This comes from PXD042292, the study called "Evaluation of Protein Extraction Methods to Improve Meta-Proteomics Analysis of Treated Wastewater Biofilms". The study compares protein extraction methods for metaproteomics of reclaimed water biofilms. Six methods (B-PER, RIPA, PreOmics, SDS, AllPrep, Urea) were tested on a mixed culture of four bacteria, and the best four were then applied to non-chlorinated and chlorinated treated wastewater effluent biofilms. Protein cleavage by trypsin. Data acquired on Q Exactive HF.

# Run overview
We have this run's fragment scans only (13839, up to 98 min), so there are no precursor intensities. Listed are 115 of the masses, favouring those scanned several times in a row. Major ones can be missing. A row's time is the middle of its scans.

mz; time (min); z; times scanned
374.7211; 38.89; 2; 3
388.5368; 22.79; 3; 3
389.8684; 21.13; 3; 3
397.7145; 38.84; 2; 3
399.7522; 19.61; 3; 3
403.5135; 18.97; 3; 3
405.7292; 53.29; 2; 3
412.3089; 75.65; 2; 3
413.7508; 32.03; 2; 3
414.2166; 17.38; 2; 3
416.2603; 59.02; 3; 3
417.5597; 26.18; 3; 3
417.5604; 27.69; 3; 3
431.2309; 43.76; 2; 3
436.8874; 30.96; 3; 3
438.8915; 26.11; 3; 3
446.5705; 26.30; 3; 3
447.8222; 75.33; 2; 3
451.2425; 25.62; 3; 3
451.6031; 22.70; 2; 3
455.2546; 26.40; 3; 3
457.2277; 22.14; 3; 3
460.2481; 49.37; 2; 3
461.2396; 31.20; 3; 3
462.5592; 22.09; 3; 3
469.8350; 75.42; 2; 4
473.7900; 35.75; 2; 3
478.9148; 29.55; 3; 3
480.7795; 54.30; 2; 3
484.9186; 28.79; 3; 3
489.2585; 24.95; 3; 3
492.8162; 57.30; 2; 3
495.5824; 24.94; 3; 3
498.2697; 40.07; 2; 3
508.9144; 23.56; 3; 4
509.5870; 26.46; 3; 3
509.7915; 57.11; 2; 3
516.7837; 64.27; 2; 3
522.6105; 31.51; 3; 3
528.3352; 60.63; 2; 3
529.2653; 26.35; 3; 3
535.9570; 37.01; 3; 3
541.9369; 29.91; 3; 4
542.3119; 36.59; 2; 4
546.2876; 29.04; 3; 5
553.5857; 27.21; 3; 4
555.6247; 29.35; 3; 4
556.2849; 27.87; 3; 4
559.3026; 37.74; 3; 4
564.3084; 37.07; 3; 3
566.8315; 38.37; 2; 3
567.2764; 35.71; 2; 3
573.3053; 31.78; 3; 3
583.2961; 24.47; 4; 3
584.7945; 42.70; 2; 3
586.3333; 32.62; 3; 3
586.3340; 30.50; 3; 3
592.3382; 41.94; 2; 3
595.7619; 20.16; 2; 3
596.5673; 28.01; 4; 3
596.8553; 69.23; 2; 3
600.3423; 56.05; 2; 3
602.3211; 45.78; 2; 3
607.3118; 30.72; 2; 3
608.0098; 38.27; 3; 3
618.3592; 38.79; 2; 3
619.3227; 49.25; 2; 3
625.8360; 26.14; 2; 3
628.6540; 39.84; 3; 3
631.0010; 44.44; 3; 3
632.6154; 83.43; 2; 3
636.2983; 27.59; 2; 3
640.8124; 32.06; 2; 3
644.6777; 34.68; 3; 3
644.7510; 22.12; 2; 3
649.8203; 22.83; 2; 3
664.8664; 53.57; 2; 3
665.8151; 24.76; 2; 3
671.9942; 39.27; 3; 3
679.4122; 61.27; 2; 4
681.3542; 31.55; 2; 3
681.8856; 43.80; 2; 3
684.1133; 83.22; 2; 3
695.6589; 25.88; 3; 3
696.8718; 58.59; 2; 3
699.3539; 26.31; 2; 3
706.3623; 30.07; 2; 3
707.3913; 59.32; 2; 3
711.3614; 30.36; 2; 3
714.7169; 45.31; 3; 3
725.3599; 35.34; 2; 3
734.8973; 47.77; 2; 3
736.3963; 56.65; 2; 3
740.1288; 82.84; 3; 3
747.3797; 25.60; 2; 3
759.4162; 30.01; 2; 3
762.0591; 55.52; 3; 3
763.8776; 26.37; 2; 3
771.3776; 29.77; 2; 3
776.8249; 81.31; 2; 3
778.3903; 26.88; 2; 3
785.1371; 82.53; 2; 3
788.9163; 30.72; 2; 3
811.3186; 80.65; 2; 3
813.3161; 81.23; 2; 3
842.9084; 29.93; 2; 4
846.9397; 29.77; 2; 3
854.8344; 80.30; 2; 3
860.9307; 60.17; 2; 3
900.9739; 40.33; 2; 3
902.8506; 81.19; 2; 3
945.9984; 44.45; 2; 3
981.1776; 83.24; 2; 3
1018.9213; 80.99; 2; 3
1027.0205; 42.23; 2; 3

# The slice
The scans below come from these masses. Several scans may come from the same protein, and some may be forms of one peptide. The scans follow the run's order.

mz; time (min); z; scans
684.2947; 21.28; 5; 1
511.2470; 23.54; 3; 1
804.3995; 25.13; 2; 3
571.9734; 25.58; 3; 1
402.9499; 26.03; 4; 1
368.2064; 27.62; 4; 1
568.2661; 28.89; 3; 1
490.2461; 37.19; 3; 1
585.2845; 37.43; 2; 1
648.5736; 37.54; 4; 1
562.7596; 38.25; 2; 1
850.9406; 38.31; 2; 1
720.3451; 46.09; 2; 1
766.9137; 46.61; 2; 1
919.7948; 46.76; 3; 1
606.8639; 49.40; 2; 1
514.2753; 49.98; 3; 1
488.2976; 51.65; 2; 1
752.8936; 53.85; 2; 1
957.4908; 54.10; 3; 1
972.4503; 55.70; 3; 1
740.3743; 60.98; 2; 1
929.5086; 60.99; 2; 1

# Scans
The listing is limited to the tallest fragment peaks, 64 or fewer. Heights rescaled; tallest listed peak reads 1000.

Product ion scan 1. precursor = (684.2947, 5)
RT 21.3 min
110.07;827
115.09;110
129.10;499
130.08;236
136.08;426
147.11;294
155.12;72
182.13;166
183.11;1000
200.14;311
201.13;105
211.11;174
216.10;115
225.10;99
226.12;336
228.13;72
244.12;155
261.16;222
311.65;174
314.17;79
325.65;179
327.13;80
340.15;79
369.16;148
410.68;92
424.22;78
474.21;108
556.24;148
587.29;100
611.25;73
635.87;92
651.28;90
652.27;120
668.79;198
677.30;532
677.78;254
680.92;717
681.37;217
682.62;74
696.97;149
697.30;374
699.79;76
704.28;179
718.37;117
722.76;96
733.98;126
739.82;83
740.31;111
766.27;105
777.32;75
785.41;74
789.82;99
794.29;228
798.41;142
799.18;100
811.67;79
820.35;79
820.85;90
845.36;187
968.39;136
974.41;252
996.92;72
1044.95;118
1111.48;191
Assignment: QVESSHSTESQEPSHQDSTPQHEEEYYNK, 90%
Protein: Elastin binding protein (ebpS, G1BWG6, Staphylococcus aureus)
Fragment matches: y_2 at 261.16, y_3 at 424.22, y_4 at 587.29, y_6 at 845.36, y_7 at 974.41, y_8 at 1111.48, y_8++ at 556.24, y_10++ at 668.79, y_13++ at 820.35, y_17++ at 1044.95, y_17+++ at 696.97, y_20+++ at 811.67, b_2 at 228.13, b_2-NH3 at 211.11, b_3-NH3 at 340.15, b_6-NH3 at 651.28, b_6-H2O++ at 325.65, b_7-H2O++ at 369.16, b_9-NH3 at 968.39, a_2 at 200.14, internal PSHQDS at 652.27, immonium H at 110.07, immonium Y at 136.08, y_13++ 13C at 820.85

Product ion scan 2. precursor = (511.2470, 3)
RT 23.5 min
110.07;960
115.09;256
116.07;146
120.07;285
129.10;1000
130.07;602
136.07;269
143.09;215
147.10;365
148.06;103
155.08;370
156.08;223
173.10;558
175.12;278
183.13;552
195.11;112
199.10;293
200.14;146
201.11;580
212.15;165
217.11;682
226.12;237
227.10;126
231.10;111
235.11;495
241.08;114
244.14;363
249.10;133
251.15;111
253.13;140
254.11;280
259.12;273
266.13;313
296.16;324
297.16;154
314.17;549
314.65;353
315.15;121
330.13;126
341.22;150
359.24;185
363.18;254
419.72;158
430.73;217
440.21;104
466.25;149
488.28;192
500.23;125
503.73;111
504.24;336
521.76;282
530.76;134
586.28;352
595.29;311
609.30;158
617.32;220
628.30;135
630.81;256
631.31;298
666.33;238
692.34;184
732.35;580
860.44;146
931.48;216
Assignment: EAAAEEAKDEEAIR, 99%
Protein: Trigger factor (tig, Q837W3, Enterococcus faecalis)
Fragment matches: y_1 at 175.12, y_3 at 359.24, y_4 at 488.28, y_5 at 617.32, y_6 at 732.35, y_7 at 860.44, y_7++ at 430.73, y_8 at 931.48, y_8++ at 466.25, y_9++ at 530.76, y_10++ at 595.29, y_11++ at 630.81, y_12++ at 666.33, y_9-H2O++ at 521.76, y_10-H2O++ at 586.28, b_3-H2O at 254.11, internal EAI-H2O at 296.16, internal EAI at 314.17, internal AEE at 330.13, y_11++ 13C at 631.31

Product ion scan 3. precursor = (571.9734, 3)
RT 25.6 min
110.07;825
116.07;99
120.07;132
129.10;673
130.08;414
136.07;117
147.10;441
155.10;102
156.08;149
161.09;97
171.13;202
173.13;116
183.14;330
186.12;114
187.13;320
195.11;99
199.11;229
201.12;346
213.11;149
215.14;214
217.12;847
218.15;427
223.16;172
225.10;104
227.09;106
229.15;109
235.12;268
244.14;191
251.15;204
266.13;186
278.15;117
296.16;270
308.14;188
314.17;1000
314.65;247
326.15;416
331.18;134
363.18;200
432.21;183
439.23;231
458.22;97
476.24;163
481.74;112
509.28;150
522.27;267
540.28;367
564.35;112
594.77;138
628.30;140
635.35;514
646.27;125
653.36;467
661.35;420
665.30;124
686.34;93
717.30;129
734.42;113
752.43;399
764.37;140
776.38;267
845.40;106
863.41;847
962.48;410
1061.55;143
Assignment: TSHITIVVSDGKEEAK, 99%
Protein: Large ribosomal subunit protein uL22 (rplV, Q99S26, Staphylococcus aureus)
Fragment matches: y_4 at 476.24, y_6 at 661.35, y_6++ at 331.18, y_7 at 776.38, y_8 at 863.41, y_8++ at 432.21, y_9 at 962.48, y_9++ at 481.74, y_10 at 1061.55, y_14+++ at 509.28, b_3 at 326.15, b_4 at 439.23, b_5 at 540.28, b_6 at 653.36, b_7 at 752.43, y_1-H2O at 129.10, y_2-NH3 at 201.12, y_4-H2O at 458.22, y_8-H2O at 845.40, b_3-H2O at 308.14, b_5-H2O at 522.27, b_6-H2O at 635.35, b_7-H2O at 734.42, a_2 at 161.09, internal GK at 186.12, internal IT at 215.14, internal HI-CO at 223.16, internal SH at 225.10, internal HI at 251.15, immonium H at 110.07

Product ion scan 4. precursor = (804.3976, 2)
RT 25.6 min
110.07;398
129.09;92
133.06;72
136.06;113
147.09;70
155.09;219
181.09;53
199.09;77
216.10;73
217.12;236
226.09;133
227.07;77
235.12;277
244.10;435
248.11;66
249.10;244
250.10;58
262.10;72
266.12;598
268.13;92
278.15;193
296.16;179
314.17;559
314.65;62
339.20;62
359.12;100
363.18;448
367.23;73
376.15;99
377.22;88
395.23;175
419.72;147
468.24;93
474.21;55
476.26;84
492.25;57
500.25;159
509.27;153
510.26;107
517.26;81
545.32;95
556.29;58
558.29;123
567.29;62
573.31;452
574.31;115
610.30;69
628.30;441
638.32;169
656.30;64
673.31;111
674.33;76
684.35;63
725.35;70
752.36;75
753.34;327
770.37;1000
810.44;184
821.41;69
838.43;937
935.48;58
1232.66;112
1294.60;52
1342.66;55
Assignment: unassigned

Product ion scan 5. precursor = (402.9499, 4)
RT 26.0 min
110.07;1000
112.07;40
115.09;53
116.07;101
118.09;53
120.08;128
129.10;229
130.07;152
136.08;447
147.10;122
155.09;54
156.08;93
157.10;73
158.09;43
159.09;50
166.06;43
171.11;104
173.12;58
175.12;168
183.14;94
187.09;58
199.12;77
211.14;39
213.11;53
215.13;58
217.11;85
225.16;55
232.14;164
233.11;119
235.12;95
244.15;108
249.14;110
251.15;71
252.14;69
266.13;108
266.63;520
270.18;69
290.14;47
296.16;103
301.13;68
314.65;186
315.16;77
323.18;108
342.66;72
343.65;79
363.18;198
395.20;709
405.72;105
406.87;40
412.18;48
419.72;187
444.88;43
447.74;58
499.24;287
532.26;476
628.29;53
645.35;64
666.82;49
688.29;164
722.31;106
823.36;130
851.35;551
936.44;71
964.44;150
Assignment: IYDRETGEIHYGR, 99%
Protein: 2,3,4,5-tetrahydropyridine-2,6-dicarboxylate N-succinyltransferase (dapD, P0A9D8, Escherichia coli)
Fragment matches: y_1 at 175.12, y_2 at 232.14, y_3 at 395.20, y_4 at 532.26, y_4++ at 266.63, y_5 at 645.35, y_5++ at 323.18, y_11++ at 666.82, y_11+++ at 444.88, y_12+++ at 499.24, b_8 at 964.44, y_1-NH3 at 158.09, b_4-NH3++ at 266.13, a_8 at 936.44, internal IH at 251.15, internal HY at 301.13, immonium H at 110.07, immonium Y at 136.08

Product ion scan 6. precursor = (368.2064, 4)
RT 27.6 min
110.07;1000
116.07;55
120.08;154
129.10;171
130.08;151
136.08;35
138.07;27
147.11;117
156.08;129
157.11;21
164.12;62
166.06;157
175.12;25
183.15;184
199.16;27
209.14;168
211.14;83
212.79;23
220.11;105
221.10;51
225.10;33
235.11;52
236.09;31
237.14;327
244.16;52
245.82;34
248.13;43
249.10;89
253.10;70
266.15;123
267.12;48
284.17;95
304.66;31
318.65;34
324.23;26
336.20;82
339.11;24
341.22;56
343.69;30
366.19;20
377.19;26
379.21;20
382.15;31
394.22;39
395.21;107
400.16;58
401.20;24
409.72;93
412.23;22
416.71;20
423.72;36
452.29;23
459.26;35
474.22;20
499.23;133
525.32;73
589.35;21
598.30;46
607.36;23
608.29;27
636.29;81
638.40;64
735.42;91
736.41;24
Assignment: VHVFDHPLIQHK, 99%
Protein: Uracil phosphoribosyltransferase (upp, P67395, Staphylococcus aureus)
Fragment matches: y_2 at 284.17, y_3 at 412.23, y_4 at 525.32, y_5 at 638.40, y_6+++ at 245.82, b_2 at 237.14, b_3 at 336.20, b_5 at 598.30, b_7++ at 416.71, y_1-H2O at 129.10, y_3-H2O at 394.22, y_3-NH3 at 395.21, a_2 at 209.14, internal PL-CO at 183.15, internal PL at 211.14, internal PLI at 324.23, internal IQH at 379.21, internal FDH at 400.16, internal PLIQ at 452.29, internal HVFD at 499.23, internal PLIQH at 589.35, immonium H at 110.07, immonium F at 120.08

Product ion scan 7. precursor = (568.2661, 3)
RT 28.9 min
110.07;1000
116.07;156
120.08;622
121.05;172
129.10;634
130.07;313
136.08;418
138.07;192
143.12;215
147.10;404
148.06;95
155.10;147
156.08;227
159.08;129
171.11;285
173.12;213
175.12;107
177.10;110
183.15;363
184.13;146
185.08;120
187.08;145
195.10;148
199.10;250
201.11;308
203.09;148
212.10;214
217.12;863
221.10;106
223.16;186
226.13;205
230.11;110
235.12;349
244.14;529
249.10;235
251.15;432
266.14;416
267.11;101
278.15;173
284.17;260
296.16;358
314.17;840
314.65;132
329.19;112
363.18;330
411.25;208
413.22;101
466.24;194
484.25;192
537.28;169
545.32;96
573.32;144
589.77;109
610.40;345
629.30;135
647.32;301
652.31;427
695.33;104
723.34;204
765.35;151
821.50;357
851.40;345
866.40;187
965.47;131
Assignment: HLSQADAEGFYAEHK, 99%
Protein: Nucleoside diphosphate kinase (ndk, S7WW01, Acinetobacter junii)
Fragment matches: y_2 at 284.17, y_3 at 413.22, y_4 at 484.25, y_5 at 647.32, y_7 at 851.40, b_2 at 251.15, b_4 at 466.24, b_5 at 537.28, b_6 at 652.31, b_7 at 723.34, y_1-H2O at 129.10, y_5-H2O at 629.30, a_2 at 223.16, immonium H at 110.07, immonium F at 120.08, immonium Y at 136.08

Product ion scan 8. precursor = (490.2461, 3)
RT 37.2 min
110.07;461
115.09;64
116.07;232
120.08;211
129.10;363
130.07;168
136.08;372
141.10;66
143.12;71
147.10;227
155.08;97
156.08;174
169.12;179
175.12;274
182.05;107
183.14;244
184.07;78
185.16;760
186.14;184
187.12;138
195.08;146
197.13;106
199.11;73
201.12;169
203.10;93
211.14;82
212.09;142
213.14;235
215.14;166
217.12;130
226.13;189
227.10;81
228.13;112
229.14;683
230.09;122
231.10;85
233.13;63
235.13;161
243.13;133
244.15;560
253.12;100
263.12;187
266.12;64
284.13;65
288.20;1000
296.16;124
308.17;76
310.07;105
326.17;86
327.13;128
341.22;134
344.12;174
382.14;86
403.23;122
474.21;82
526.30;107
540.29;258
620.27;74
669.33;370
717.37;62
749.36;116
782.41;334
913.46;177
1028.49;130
Assignment: VLNNDMLEHDIR, 99%
Protein: Trigger factor (tig, Q837W3, Enterococcus faecalis)
Fragment matches: y_1 at 175.12, y_2 at 288.20, y_3 at 403.23, y_4 at 540.29, y_5 at 669.33, y_6 at 782.41, y_7 at 913.46, y_8 at 1028.49, y_10-NH3++ at 620.27, internal NND at 344.12, internal EHD at 382.14, immonium H at 110.07

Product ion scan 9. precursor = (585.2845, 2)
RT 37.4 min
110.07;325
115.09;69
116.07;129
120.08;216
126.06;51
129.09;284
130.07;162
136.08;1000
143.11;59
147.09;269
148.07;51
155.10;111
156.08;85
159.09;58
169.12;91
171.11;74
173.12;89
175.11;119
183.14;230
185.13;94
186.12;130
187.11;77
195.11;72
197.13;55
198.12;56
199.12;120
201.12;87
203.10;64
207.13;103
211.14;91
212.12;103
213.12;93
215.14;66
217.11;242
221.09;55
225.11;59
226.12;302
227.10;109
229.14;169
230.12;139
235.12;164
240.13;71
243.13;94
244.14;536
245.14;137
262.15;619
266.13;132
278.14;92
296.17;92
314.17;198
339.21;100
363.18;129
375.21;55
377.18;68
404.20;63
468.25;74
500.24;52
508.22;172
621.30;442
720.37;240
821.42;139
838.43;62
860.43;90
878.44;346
Assignment: GAYGTVIMDSR, 99%
Protein: Glutamine--fructose-6-phosphate aminotransferase [isomerizing] (glmS, Q8XEG2, Escherichia coli)
Fragment matches: y_2 at 262.15, y_3 at 377.18, y_4 at 508.22, y_5 at 621.30, y_6 at 720.37, y_7 at 821.42, y_8 at 878.44, y_8-H2O at 860.43, immonium Y at 136.08

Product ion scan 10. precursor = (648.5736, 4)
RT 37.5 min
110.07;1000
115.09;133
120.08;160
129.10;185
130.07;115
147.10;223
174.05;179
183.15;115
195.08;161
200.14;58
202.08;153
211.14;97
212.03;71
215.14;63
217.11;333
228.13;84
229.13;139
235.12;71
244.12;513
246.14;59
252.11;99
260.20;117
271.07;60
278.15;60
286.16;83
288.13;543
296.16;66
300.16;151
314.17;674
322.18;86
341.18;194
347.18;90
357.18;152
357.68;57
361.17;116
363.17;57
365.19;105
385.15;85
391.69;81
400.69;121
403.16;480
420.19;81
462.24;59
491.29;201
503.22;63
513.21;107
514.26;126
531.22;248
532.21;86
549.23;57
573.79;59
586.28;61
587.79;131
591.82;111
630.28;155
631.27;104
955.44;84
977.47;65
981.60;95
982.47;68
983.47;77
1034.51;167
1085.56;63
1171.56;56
Assignment: HNLPHNSLNFVFHGGSGSTAQEIK, 90%
Protein: Fructose-bisphosphate aldolase class 2 (fbaA, P0AB72, Escherichia coli)
Fragment matches: y_2 at 260.20, y_11 at 1034.51, y_12 at 1171.56, y_12++ at 586.28, b_2 at 252.11, b_3 at 365.19, b_4 at 462.24, b_5++ at 300.16, b_6++ at 357.18, b_7++ at 400.69, b_9++ at 514.26, b_10++ at 587.79, y_5-NH3++ at 286.16, b_3-H2O at 347.18, b_7-H2O++ at 391.69, internal GGS at 202.08, immonium H at 110.07, immonium F at 120.08

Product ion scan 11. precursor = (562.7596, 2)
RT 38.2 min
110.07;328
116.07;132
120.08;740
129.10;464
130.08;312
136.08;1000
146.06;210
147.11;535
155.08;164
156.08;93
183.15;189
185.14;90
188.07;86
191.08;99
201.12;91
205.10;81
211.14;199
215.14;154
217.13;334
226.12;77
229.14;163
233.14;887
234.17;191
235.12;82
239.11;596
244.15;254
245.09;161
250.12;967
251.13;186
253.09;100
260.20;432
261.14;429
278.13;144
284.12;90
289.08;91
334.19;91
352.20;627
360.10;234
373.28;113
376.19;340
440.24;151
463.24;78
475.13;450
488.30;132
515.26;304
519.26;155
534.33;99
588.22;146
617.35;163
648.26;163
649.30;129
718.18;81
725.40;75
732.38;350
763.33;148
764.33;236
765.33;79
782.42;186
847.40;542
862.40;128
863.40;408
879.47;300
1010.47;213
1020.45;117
Assignment: NYDDEDILK, 99%
Protein: Outer membrane porin C (ompC, Q8XE41, Escherichia coli)
Fragment matches: y_2 at 260.20, y_3 at 373.28, y_4 at 488.30, y_5 at 617.35, y_6 at 732.38, y_7 at 847.40, y_8 at 1010.47, y_1-H2O at 129.10, a_2 at 250.12, internal DDE at 360.10, internal DDED at 475.13, immonium Y at 136.08

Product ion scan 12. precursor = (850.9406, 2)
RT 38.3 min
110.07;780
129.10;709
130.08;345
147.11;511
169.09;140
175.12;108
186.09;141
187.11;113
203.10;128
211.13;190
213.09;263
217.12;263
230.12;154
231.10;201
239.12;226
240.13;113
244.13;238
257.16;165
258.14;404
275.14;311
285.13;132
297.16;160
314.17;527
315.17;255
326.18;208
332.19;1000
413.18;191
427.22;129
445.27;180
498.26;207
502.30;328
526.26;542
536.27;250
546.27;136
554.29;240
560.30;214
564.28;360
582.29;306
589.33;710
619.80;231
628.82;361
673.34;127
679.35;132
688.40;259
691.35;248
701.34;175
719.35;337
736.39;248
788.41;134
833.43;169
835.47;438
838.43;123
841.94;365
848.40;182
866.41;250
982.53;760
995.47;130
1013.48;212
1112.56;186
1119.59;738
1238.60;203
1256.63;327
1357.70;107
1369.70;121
Assignment: ETITHHFFVSGIGQK, 99%
Protein: Prophage lipoprotein Bor homolog (borD, P77330, Escherichia coli)
Fragment matches: y_3 at 332.19, y_4 at 445.27, y_5 at 502.30, y_6 at 589.33, y_7 at 688.40, y_8 at 835.47, y_9 at 982.53, y_10 at 1119.59, y_10++ at 560.30, y_11++ at 628.82, y_12 at 1357.70, y_12++ at 679.35, b_2 at 231.10, b_5 at 582.29, b_6 at 719.35, b_7 at 866.41, b_8 at 1013.48, b_9 at 1112.56, b_12 at 1369.70, y_1-NH3 at 130.08, y_2-H2O at 257.16, y_3-NH3 at 315.17, b_4-H2O at 427.22, b_5-H2O at 564.28, b_6-H2O at 701.34, b_7-H2O at 848.40, b_8-H2O at 995.47, b_11-H2O at 1238.60, b_11-H2O++ at 619.80, a_2 at 203.10, a_5 at 554.29, a_6 at 691.35, a_7 at 838.43, precursor-H2O++ at 841.94, internal GQ at 186.09, internal VS at 187.11, immonium H at 110.07

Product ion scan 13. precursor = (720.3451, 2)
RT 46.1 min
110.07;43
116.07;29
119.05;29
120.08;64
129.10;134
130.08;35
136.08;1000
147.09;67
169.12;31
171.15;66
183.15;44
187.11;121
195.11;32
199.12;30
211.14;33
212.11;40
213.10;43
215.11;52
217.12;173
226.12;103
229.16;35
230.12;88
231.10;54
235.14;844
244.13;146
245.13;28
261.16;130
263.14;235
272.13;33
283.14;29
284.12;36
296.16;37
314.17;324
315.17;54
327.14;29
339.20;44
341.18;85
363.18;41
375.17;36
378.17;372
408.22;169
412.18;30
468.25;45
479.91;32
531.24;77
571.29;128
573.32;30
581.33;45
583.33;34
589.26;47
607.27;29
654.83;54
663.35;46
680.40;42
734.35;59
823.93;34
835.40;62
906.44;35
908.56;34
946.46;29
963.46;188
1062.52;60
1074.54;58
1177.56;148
Assignment: YVDVGATYYFNK, 99%
Protein: Outer membrane porin C (ompC, Q8XE41, Escherichia coli) (or a close relative)
Fragment matches: y_2 at 261.16, y_3 at 408.22, y_4 at 571.29, y_5 at 734.35, y_6 at 835.40, y_7 at 906.44, y_8 at 963.46, y_9 at 1062.52, y_10 at 1177.56, b_2 at 263.14, b_3 at 378.17, y_1-H2O at 129.10, b_2-H2O at 245.13, a_2 at 235.14, internal DVG at 272.13, internal VDV at 314.17, internal YY at 327.14, immonium Y at 136.08

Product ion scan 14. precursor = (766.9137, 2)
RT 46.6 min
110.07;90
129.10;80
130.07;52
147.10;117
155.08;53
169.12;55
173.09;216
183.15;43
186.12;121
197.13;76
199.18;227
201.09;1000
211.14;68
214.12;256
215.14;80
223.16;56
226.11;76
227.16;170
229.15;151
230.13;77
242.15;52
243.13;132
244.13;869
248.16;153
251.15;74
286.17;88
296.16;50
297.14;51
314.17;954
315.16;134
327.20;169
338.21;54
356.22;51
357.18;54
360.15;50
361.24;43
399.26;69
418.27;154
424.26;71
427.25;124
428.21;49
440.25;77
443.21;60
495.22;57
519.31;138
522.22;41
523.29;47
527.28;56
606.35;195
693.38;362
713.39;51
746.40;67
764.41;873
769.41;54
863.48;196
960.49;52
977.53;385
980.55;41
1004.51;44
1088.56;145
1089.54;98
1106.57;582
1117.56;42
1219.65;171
Assignment: AELIENVASSTGLTK, 99%
Protein: DNA-binding protein HU (hup, A0A1B4XNU0, Enterococcus faecalis)
Fragment matches: y_2 at 248.16, y_3 at 361.24, y_4 at 418.27, y_5 at 519.31, y_6 at 606.35, y_7 at 693.38, y_8 at 764.41, y_9 at 863.48, y_10 at 977.53, y_11 at 1106.57, y_12 at 1219.65, b_2 at 201.09, b_3 at 314.17, b_4 at 427.25, b_7 at 769.41, y_1-H2O at 129.10, y_8-H2O at 746.40, y_10-NH3 at 960.49, y_11-H2O at 1088.56, y_11-NH3 at 1089.54, b_3-H2O at 296.16, a_2 at 173.09, a_4 at 399.26, internal NV-CO at 186.12, internal LT-H2O at 197.13, internal NV at 214.12, internal LT at 215.14, internal EL at 243.13, internal ELI-H2O at 338.21, internal ELI at 356.22, internal IEN at 357.18

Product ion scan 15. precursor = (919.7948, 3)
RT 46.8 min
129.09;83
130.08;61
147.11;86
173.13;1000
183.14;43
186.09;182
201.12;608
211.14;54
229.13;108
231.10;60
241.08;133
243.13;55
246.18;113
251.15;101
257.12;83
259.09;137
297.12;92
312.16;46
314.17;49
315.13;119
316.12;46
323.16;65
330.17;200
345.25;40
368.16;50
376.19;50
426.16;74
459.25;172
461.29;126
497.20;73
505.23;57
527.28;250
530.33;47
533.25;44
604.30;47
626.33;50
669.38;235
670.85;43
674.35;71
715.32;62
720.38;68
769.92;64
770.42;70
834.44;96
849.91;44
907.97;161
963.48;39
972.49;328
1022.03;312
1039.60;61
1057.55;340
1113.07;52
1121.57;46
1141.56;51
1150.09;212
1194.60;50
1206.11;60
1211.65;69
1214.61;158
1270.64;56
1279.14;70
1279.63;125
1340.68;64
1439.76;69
Assignment: SLEEGQAVEFEVVEGDRGPQAANVVK, 99%
Protein: Cold shock protein CspA (cspA, Q7A2R8, Staphylococcus aureus)
Fragment matches: y_1 at 147.11, y_2 at 246.18, y_3 at 345.25, y_3++ at 173.13, y_5 at 530.33, y_10 at 1039.60, y_12 at 1211.65, y_13 at 1340.68, y_13++ at 670.85, y_14 at 1439.76, y_14++ at 720.38, y_15++ at 769.92, y_16++ at 834.44, y_17++ at 907.97, y_18++ at 972.49, y_19++ at 1022.03, y_20++ at 1057.55, y_21++ at 1121.57, y_22++ at 1150.09, y_23++ at 1214.61, y_24++ at 1279.14, b_2 at 201.12, b_3 at 330.17, b_7 at 715.32, y_18-H2O++ at 963.48, internal EE-CO at 231.10, internal EE-H2O at 241.08, internal LE at 243.13, internal GQA at 257.12, internal EE at 259.09, internal EGQ-H2O at 297.12, internal EGQ at 315.13, internal EEG at 316.12, internal VEF at 376.19, internal VEFE at 505.23, y_15++ 13C at 770.42, y_24++ 13C at 1279.63

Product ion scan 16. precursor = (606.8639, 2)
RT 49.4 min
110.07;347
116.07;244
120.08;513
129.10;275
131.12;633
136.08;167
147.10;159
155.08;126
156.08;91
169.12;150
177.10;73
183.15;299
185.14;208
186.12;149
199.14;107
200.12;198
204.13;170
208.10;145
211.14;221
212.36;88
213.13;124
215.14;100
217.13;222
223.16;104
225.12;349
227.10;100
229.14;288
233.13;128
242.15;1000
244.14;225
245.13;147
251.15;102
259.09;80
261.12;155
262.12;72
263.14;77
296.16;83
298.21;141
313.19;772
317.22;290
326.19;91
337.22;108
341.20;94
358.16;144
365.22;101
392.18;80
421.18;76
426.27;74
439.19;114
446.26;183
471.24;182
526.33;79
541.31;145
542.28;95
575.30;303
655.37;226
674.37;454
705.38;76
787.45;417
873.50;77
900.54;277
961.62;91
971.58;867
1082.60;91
Assignment: IQAIIVEELGK, 99%
Protein: Acyl carrier protein (acpA, A0A1B4XRD4, Enterococcus faecalis)
Fragment matches: y_2 at 204.13, y_3 at 317.22, y_4 at 446.26, y_5 at 575.30, y_6 at 674.37, y_7 at 787.45, y_8 at 900.54, y_9 at 971.58, b_2 at 242.15, b_3 at 313.19, b_4 at 426.27, y_2-H2O at 186.12, y_10-NH3 at 1082.60, y_10-H2O++ at 541.31, b_2-NH3 at 225.12, b_3-NH3 at 296.16, internal EE at 259.09, internal AII at 298.21, internal VEE at 358.16, internal IVEE at 471.24

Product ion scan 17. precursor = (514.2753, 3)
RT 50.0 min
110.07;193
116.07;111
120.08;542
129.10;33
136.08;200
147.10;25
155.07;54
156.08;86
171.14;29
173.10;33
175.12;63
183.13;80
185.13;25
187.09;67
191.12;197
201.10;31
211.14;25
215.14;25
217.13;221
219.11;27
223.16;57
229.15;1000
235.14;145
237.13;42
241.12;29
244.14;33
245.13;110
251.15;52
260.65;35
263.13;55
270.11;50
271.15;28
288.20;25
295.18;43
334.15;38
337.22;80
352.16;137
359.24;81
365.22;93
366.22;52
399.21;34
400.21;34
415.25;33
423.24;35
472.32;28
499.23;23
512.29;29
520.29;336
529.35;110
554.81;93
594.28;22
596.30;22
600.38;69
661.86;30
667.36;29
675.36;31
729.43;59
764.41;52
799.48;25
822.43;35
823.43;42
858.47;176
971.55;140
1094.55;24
Assignment: AFDVHIEEAGLALR, 99%
Protein: Alkyl hydroperoxide reductase C (L292_3183, S7WRK9, Acinetobacter junii)
Fragment matches: y_1 at 175.12, y_2 at 288.20, y_3 at 359.24, y_4 at 472.32, y_5 at 529.35, y_6 at 600.38, y_7 at 729.43, y_7++ at 365.22, y_8 at 858.47, y_9 at 971.55, y_10++ at 554.81, y_12++ at 661.86, b_2 at 219.11, a_2 at 191.12, internal DVH at 352.16, internal FDVH at 499.23, immonium H at 110.07, immonium F at 120.08

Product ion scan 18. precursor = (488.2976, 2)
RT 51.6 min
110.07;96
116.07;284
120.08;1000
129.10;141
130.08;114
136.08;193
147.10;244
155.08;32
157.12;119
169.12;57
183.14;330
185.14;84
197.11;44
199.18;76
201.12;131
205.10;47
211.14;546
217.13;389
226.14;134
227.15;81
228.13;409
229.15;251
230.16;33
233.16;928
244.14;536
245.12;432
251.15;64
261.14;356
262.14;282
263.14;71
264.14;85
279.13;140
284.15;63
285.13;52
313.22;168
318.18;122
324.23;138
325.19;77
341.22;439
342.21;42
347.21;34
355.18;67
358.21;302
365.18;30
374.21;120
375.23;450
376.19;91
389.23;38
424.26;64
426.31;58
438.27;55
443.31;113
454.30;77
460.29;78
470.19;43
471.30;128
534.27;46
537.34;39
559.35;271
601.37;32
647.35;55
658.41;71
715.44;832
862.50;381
Assignment: IFGVAIIDK, 98%
Protein: ABC-2 transporter family protein (BN1321_400025, A0A0U1MT19, Staphylococcus aureus)
Fragment matches: y_2 at 262.14, y_3 at 375.23, y_5 at 559.35, y_6 at 658.41, y_7 at 715.44, y_8 at 862.50, b_3 at 318.18, b_6 at 601.37, y_1-H2O at 129.10, a_2 at 233.16, internal GVA at 228.13, internal GVAI at 341.22, immonium F at 120.08

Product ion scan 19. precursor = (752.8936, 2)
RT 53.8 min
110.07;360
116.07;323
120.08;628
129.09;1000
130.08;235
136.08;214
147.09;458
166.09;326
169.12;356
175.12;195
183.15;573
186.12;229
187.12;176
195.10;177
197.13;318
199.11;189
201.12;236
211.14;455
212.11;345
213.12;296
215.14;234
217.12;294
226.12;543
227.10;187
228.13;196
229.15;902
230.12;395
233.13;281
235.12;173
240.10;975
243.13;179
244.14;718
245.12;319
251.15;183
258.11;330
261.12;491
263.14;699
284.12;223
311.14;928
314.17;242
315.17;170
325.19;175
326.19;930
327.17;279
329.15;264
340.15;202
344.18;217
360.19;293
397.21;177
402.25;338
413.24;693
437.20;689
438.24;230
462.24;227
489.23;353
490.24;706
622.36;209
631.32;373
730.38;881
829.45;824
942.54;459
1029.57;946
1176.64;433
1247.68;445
Assignment: EQAFSLVVNDLNR, 99%
Protein: UPF0342 protein EF_0681 (EF_0681, Q837Z3, Enterococcus faecalis)
Fragment matches: y_1 at 175.12, y_3 at 402.25, y_5 at 631.32, y_6 at 730.38, y_7 at 829.45, y_8 at 942.54, y_9 at 1029.57, y_10 at 1176.64, y_11 at 1247.68, b_2 at 258.11, b_3 at 329.15, b_2-H2O at 240.10, b_3-H2O at 311.14, immonium F at 120.08

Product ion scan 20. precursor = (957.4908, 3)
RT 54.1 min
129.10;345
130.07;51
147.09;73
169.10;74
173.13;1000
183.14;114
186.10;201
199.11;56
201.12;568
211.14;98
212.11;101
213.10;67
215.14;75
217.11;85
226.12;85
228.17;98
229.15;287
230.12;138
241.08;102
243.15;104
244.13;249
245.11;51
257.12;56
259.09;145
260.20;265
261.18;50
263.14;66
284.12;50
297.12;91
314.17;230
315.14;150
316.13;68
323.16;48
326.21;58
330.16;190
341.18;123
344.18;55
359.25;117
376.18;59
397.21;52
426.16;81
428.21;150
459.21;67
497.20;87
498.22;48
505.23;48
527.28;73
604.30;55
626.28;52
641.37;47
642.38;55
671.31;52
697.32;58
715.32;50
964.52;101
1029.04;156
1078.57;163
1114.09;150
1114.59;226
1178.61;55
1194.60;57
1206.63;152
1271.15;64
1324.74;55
Compared with scan 15, the neutral mass is about 113.09 Da heavier. The peaks in common include that scan's b_2, b_3 and b_7. Shifted by that mass, divided by the ion's charge: scan 15's y_1 to 260.20 (y_2 here), y_12 to 1324.74 (y_13 here), y_17++ to 964.52 (y_18++ here), y_18++ to 1029.04 (y_19++ here), y_19++ to 1078.57 (y_20++ here).
Assignment: SLEEGQAVEFEVVEGDRGPQAANVVKL, 90%
Protein: Cold shock protein CspA (cspA, Q7A2R8, Staphylococcus aureus)
Fragment matches: y_2 at 260.20, y_13 at 1324.74, y_18++ at 964.52, y_19++ at 1029.04, y_20++ at 1078.57, y_21++ at 1114.09, y_23++ at 1206.63, y_24++ at 1271.15, b_2 at 201.12, b_3 at 330.16, b_4 at 459.21, b_7 at 715.32, b_5-H2O at 498.22, b_6-H2O at 626.28, b_7-H2O at 697.32, a_2 at 173.13, internal GQA at 257.12, internal QAVE at 428.21, internal VEFE at 505.23, y_21++ 13C at 1114.59

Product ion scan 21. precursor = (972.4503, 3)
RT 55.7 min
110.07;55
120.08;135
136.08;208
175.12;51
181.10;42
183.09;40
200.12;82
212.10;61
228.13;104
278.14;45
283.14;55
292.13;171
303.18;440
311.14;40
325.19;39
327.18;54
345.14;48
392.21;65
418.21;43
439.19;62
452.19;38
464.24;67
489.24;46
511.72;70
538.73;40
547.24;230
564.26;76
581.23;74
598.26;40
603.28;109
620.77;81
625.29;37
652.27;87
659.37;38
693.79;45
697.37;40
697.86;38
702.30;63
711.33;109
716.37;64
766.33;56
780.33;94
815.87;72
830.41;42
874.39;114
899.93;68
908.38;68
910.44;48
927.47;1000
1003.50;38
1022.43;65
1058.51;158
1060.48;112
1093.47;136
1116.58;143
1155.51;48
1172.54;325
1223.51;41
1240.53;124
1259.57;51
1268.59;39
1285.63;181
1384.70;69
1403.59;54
Assignment: AQHDEAQQNAFYQVLNMPNLNADQR, 90%
Protein: Immunoglobulin G-binding protein A (spa, P38507, Staphylococcus aureus)
Fragment matches: y_1 at 175.12, y_2 at 303.18, y_3 at 418.21, y_4 at 489.24, y_5 at 603.28, y_6 at 716.37, y_7 at 830.41, y_8 at 927.47, y_8++ at 464.24, y_9 at 1058.51, y_10 at 1172.54, y_11 at 1285.63, y_12 at 1384.70, b_4 at 452.19, b_5 at 581.23, b_6 at 652.27, b_7 at 780.33, b_8 at 908.38, b_9 at 1022.43, b_9++ at 511.72, b_10 at 1093.47, b_10++ at 547.24, b_11 at 1240.53, b_11++ at 620.77, b_12 at 1403.59, b_12++ at 702.30, b_13++ at 766.33, b_14++ at 815.87, y_8-NH3 at 910.44, y_10-NH3 at 1155.51, b_10-NH3++ at 538.73, b_11-NH3 at 1223.51, b_12-NH3++ at 693.79, internal PN at 212.10, internal QV at 228.13, internal FY-CO at 283.14, internal YQ at 292.13, internal FY at 311.14, internal PNL at 325.19, immonium H at 110.07, immonium F at 120.08, immonium Y at 136.08
Probable co-eluting peptide: ATGDIATVHHLPPTLMAQWYFGDASSK [z=3] - b_4 at 345.14, y_4 at 392.21, y_6 at 564.26, y_7 at 711.33, y_8 at 874.39, b_10 at 1003.50, y_9 at 1060.48, b_11 at 1116.58, y_11 at 1259.57

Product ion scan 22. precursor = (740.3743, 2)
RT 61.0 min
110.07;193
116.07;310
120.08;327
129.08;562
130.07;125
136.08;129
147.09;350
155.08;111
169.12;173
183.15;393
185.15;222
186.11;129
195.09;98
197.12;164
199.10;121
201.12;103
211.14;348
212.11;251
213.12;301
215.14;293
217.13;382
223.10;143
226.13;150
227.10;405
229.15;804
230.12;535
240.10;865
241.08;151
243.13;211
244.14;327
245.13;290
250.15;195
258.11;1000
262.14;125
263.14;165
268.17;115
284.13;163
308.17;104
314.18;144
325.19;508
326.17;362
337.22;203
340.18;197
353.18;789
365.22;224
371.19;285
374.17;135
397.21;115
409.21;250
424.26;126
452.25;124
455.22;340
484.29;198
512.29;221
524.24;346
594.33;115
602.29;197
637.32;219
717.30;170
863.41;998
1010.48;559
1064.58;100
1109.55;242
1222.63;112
Assignment: EQIVFPEIDFDK, 99%
Protein: Large ribosomal subunit protein uL5 (rplE, S7XTG7, Acinetobacter junii)
Fragment matches: y_2 at 262.14, y_3 at 409.21, y_4 at 524.24, y_5 at 637.32, y_7 at 863.41, y_8 at 1010.48, y_9 at 1109.55, y_10 at 1222.63, b_2 at 258.11, b_3 at 371.19, b_2-H2O at 240.10, b_2-NH3 at 241.08, b_3-H2O at 353.18, b_4-H2O at 452.25, internal FPE at 374.17, internal PEID at 455.22, immonium F at 120.08

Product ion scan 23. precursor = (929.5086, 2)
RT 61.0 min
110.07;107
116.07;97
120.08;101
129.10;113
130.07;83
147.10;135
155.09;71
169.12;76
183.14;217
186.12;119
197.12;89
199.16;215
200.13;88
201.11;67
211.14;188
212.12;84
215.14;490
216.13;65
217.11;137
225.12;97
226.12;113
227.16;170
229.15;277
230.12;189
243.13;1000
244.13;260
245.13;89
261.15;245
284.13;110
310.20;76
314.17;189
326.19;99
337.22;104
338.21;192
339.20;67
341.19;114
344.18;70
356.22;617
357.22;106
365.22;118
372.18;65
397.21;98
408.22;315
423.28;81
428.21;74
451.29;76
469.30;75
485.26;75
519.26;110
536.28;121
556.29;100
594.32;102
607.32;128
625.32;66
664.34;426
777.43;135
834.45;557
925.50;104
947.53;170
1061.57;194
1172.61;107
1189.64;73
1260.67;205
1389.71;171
Assignment: ELLIEAQNLGLGAQFGGK, 99%
Protein: Fumarate hydratase class I, aerobic (fumA, Q8X4P8, Escherichia coli)
Fragment matches: y_3 at 261.15, y_4 at 408.22, y_5 at 536.28, y_6 at 607.32, y_7 at 664.34, y_8 at 777.43, y_9 at 834.45, y_10 at 947.53, y_11 at 1061.57, y_12 at 1189.64, y_13 at 1260.67, y_14 at 1389.71, b_2 at 243.13, b_3 at 356.22, b_4 at 469.30, y_2-H2O at 186.12, y_5-NH3 at 519.26, y_12-NH3 at 1172.61, b_2-H2O at 225.12, b_3-H2O at 338.21, b_4-H2O at 451.29, a_2 at 215.14, internal IEA at 314.17, immonium F at 120.08

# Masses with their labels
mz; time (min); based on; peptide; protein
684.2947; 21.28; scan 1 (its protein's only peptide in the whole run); QVESSHSTESQEPSHQDSTPQHEEEYYNK; ebpS (rests on one peptide)
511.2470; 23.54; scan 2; EAAAEEAKDEEAIR; tig
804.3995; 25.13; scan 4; unknown; -
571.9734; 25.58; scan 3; TSHITIVVSDGKEEAK; rplV
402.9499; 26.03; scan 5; IYDRETGEIHYGR; dapD
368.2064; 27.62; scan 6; VHVFDHPLIQHK; upp
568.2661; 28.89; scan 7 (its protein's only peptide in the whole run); HLSQADAEGFYAEHK; ndk (rests on one peptide)
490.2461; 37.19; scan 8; VLNNDMLEHDIR; tig
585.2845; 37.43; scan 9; GAYGTVIMDSR; glmS
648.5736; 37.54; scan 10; HNLPHNSLNFVFHGGSGSTAQEIK; fbaA
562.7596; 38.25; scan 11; NYDDEDILK; ompC
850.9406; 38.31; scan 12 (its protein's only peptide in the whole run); ETITHHFFVSGIGQK; borD (rests on one peptide)
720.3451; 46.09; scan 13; YVDVGATYYFNK; ompC (or a close relative)
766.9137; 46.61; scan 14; AELIENVASSTGLTK; hup
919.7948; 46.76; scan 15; SLEEGQAVEFEVVEGDRGPQAANVVK; cspA
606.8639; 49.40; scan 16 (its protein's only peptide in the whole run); IQAIIVEELGK; acpA (rests on one peptide)
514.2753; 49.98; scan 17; AFDVHIEEAGLALR; Alkyl hydroperoxide reductase C (S7WRK9)
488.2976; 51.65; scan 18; IFGVAIIDK; ABC-2 transporter family protein (A0A0U1MT19)
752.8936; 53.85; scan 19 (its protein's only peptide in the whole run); EQAFSLVVNDLNR; EF_0681 (rests on one peptide)
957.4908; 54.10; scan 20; SLEEGQAVEFEVVEGDRGPQAANVVKL; cspA
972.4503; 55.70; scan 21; AQHDEAQQNAFYQVLNMPNLNADQR; spa
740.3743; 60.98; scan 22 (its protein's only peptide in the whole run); EQIVFPEIDFDK; rplE (rests on one peptide)
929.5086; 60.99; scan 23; ELLIEAQNLGLGAQFGGK; fumA

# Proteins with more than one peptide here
- Scans 2 and 8: 2 peptides of Trigger factor (tig, Q837W3, Enterococcus faecalis). These scans cover residues 281-294 and 401-412 of its 427 residues.
- Scans 11 and 13: 2 peptides of Outer membrane porin C (ompC, Q8XE41, Escherichia coli). These scans cover residues 309-329 of its 367 residues. 1 of the peptides could also come from a close relative.
- Scans 15 and 20: 2 peptides of Cold shock protein CspA (cspA, Q7A2R8, Staphylococcus aureus). These scans cover residues 40-66 of its 66 residues.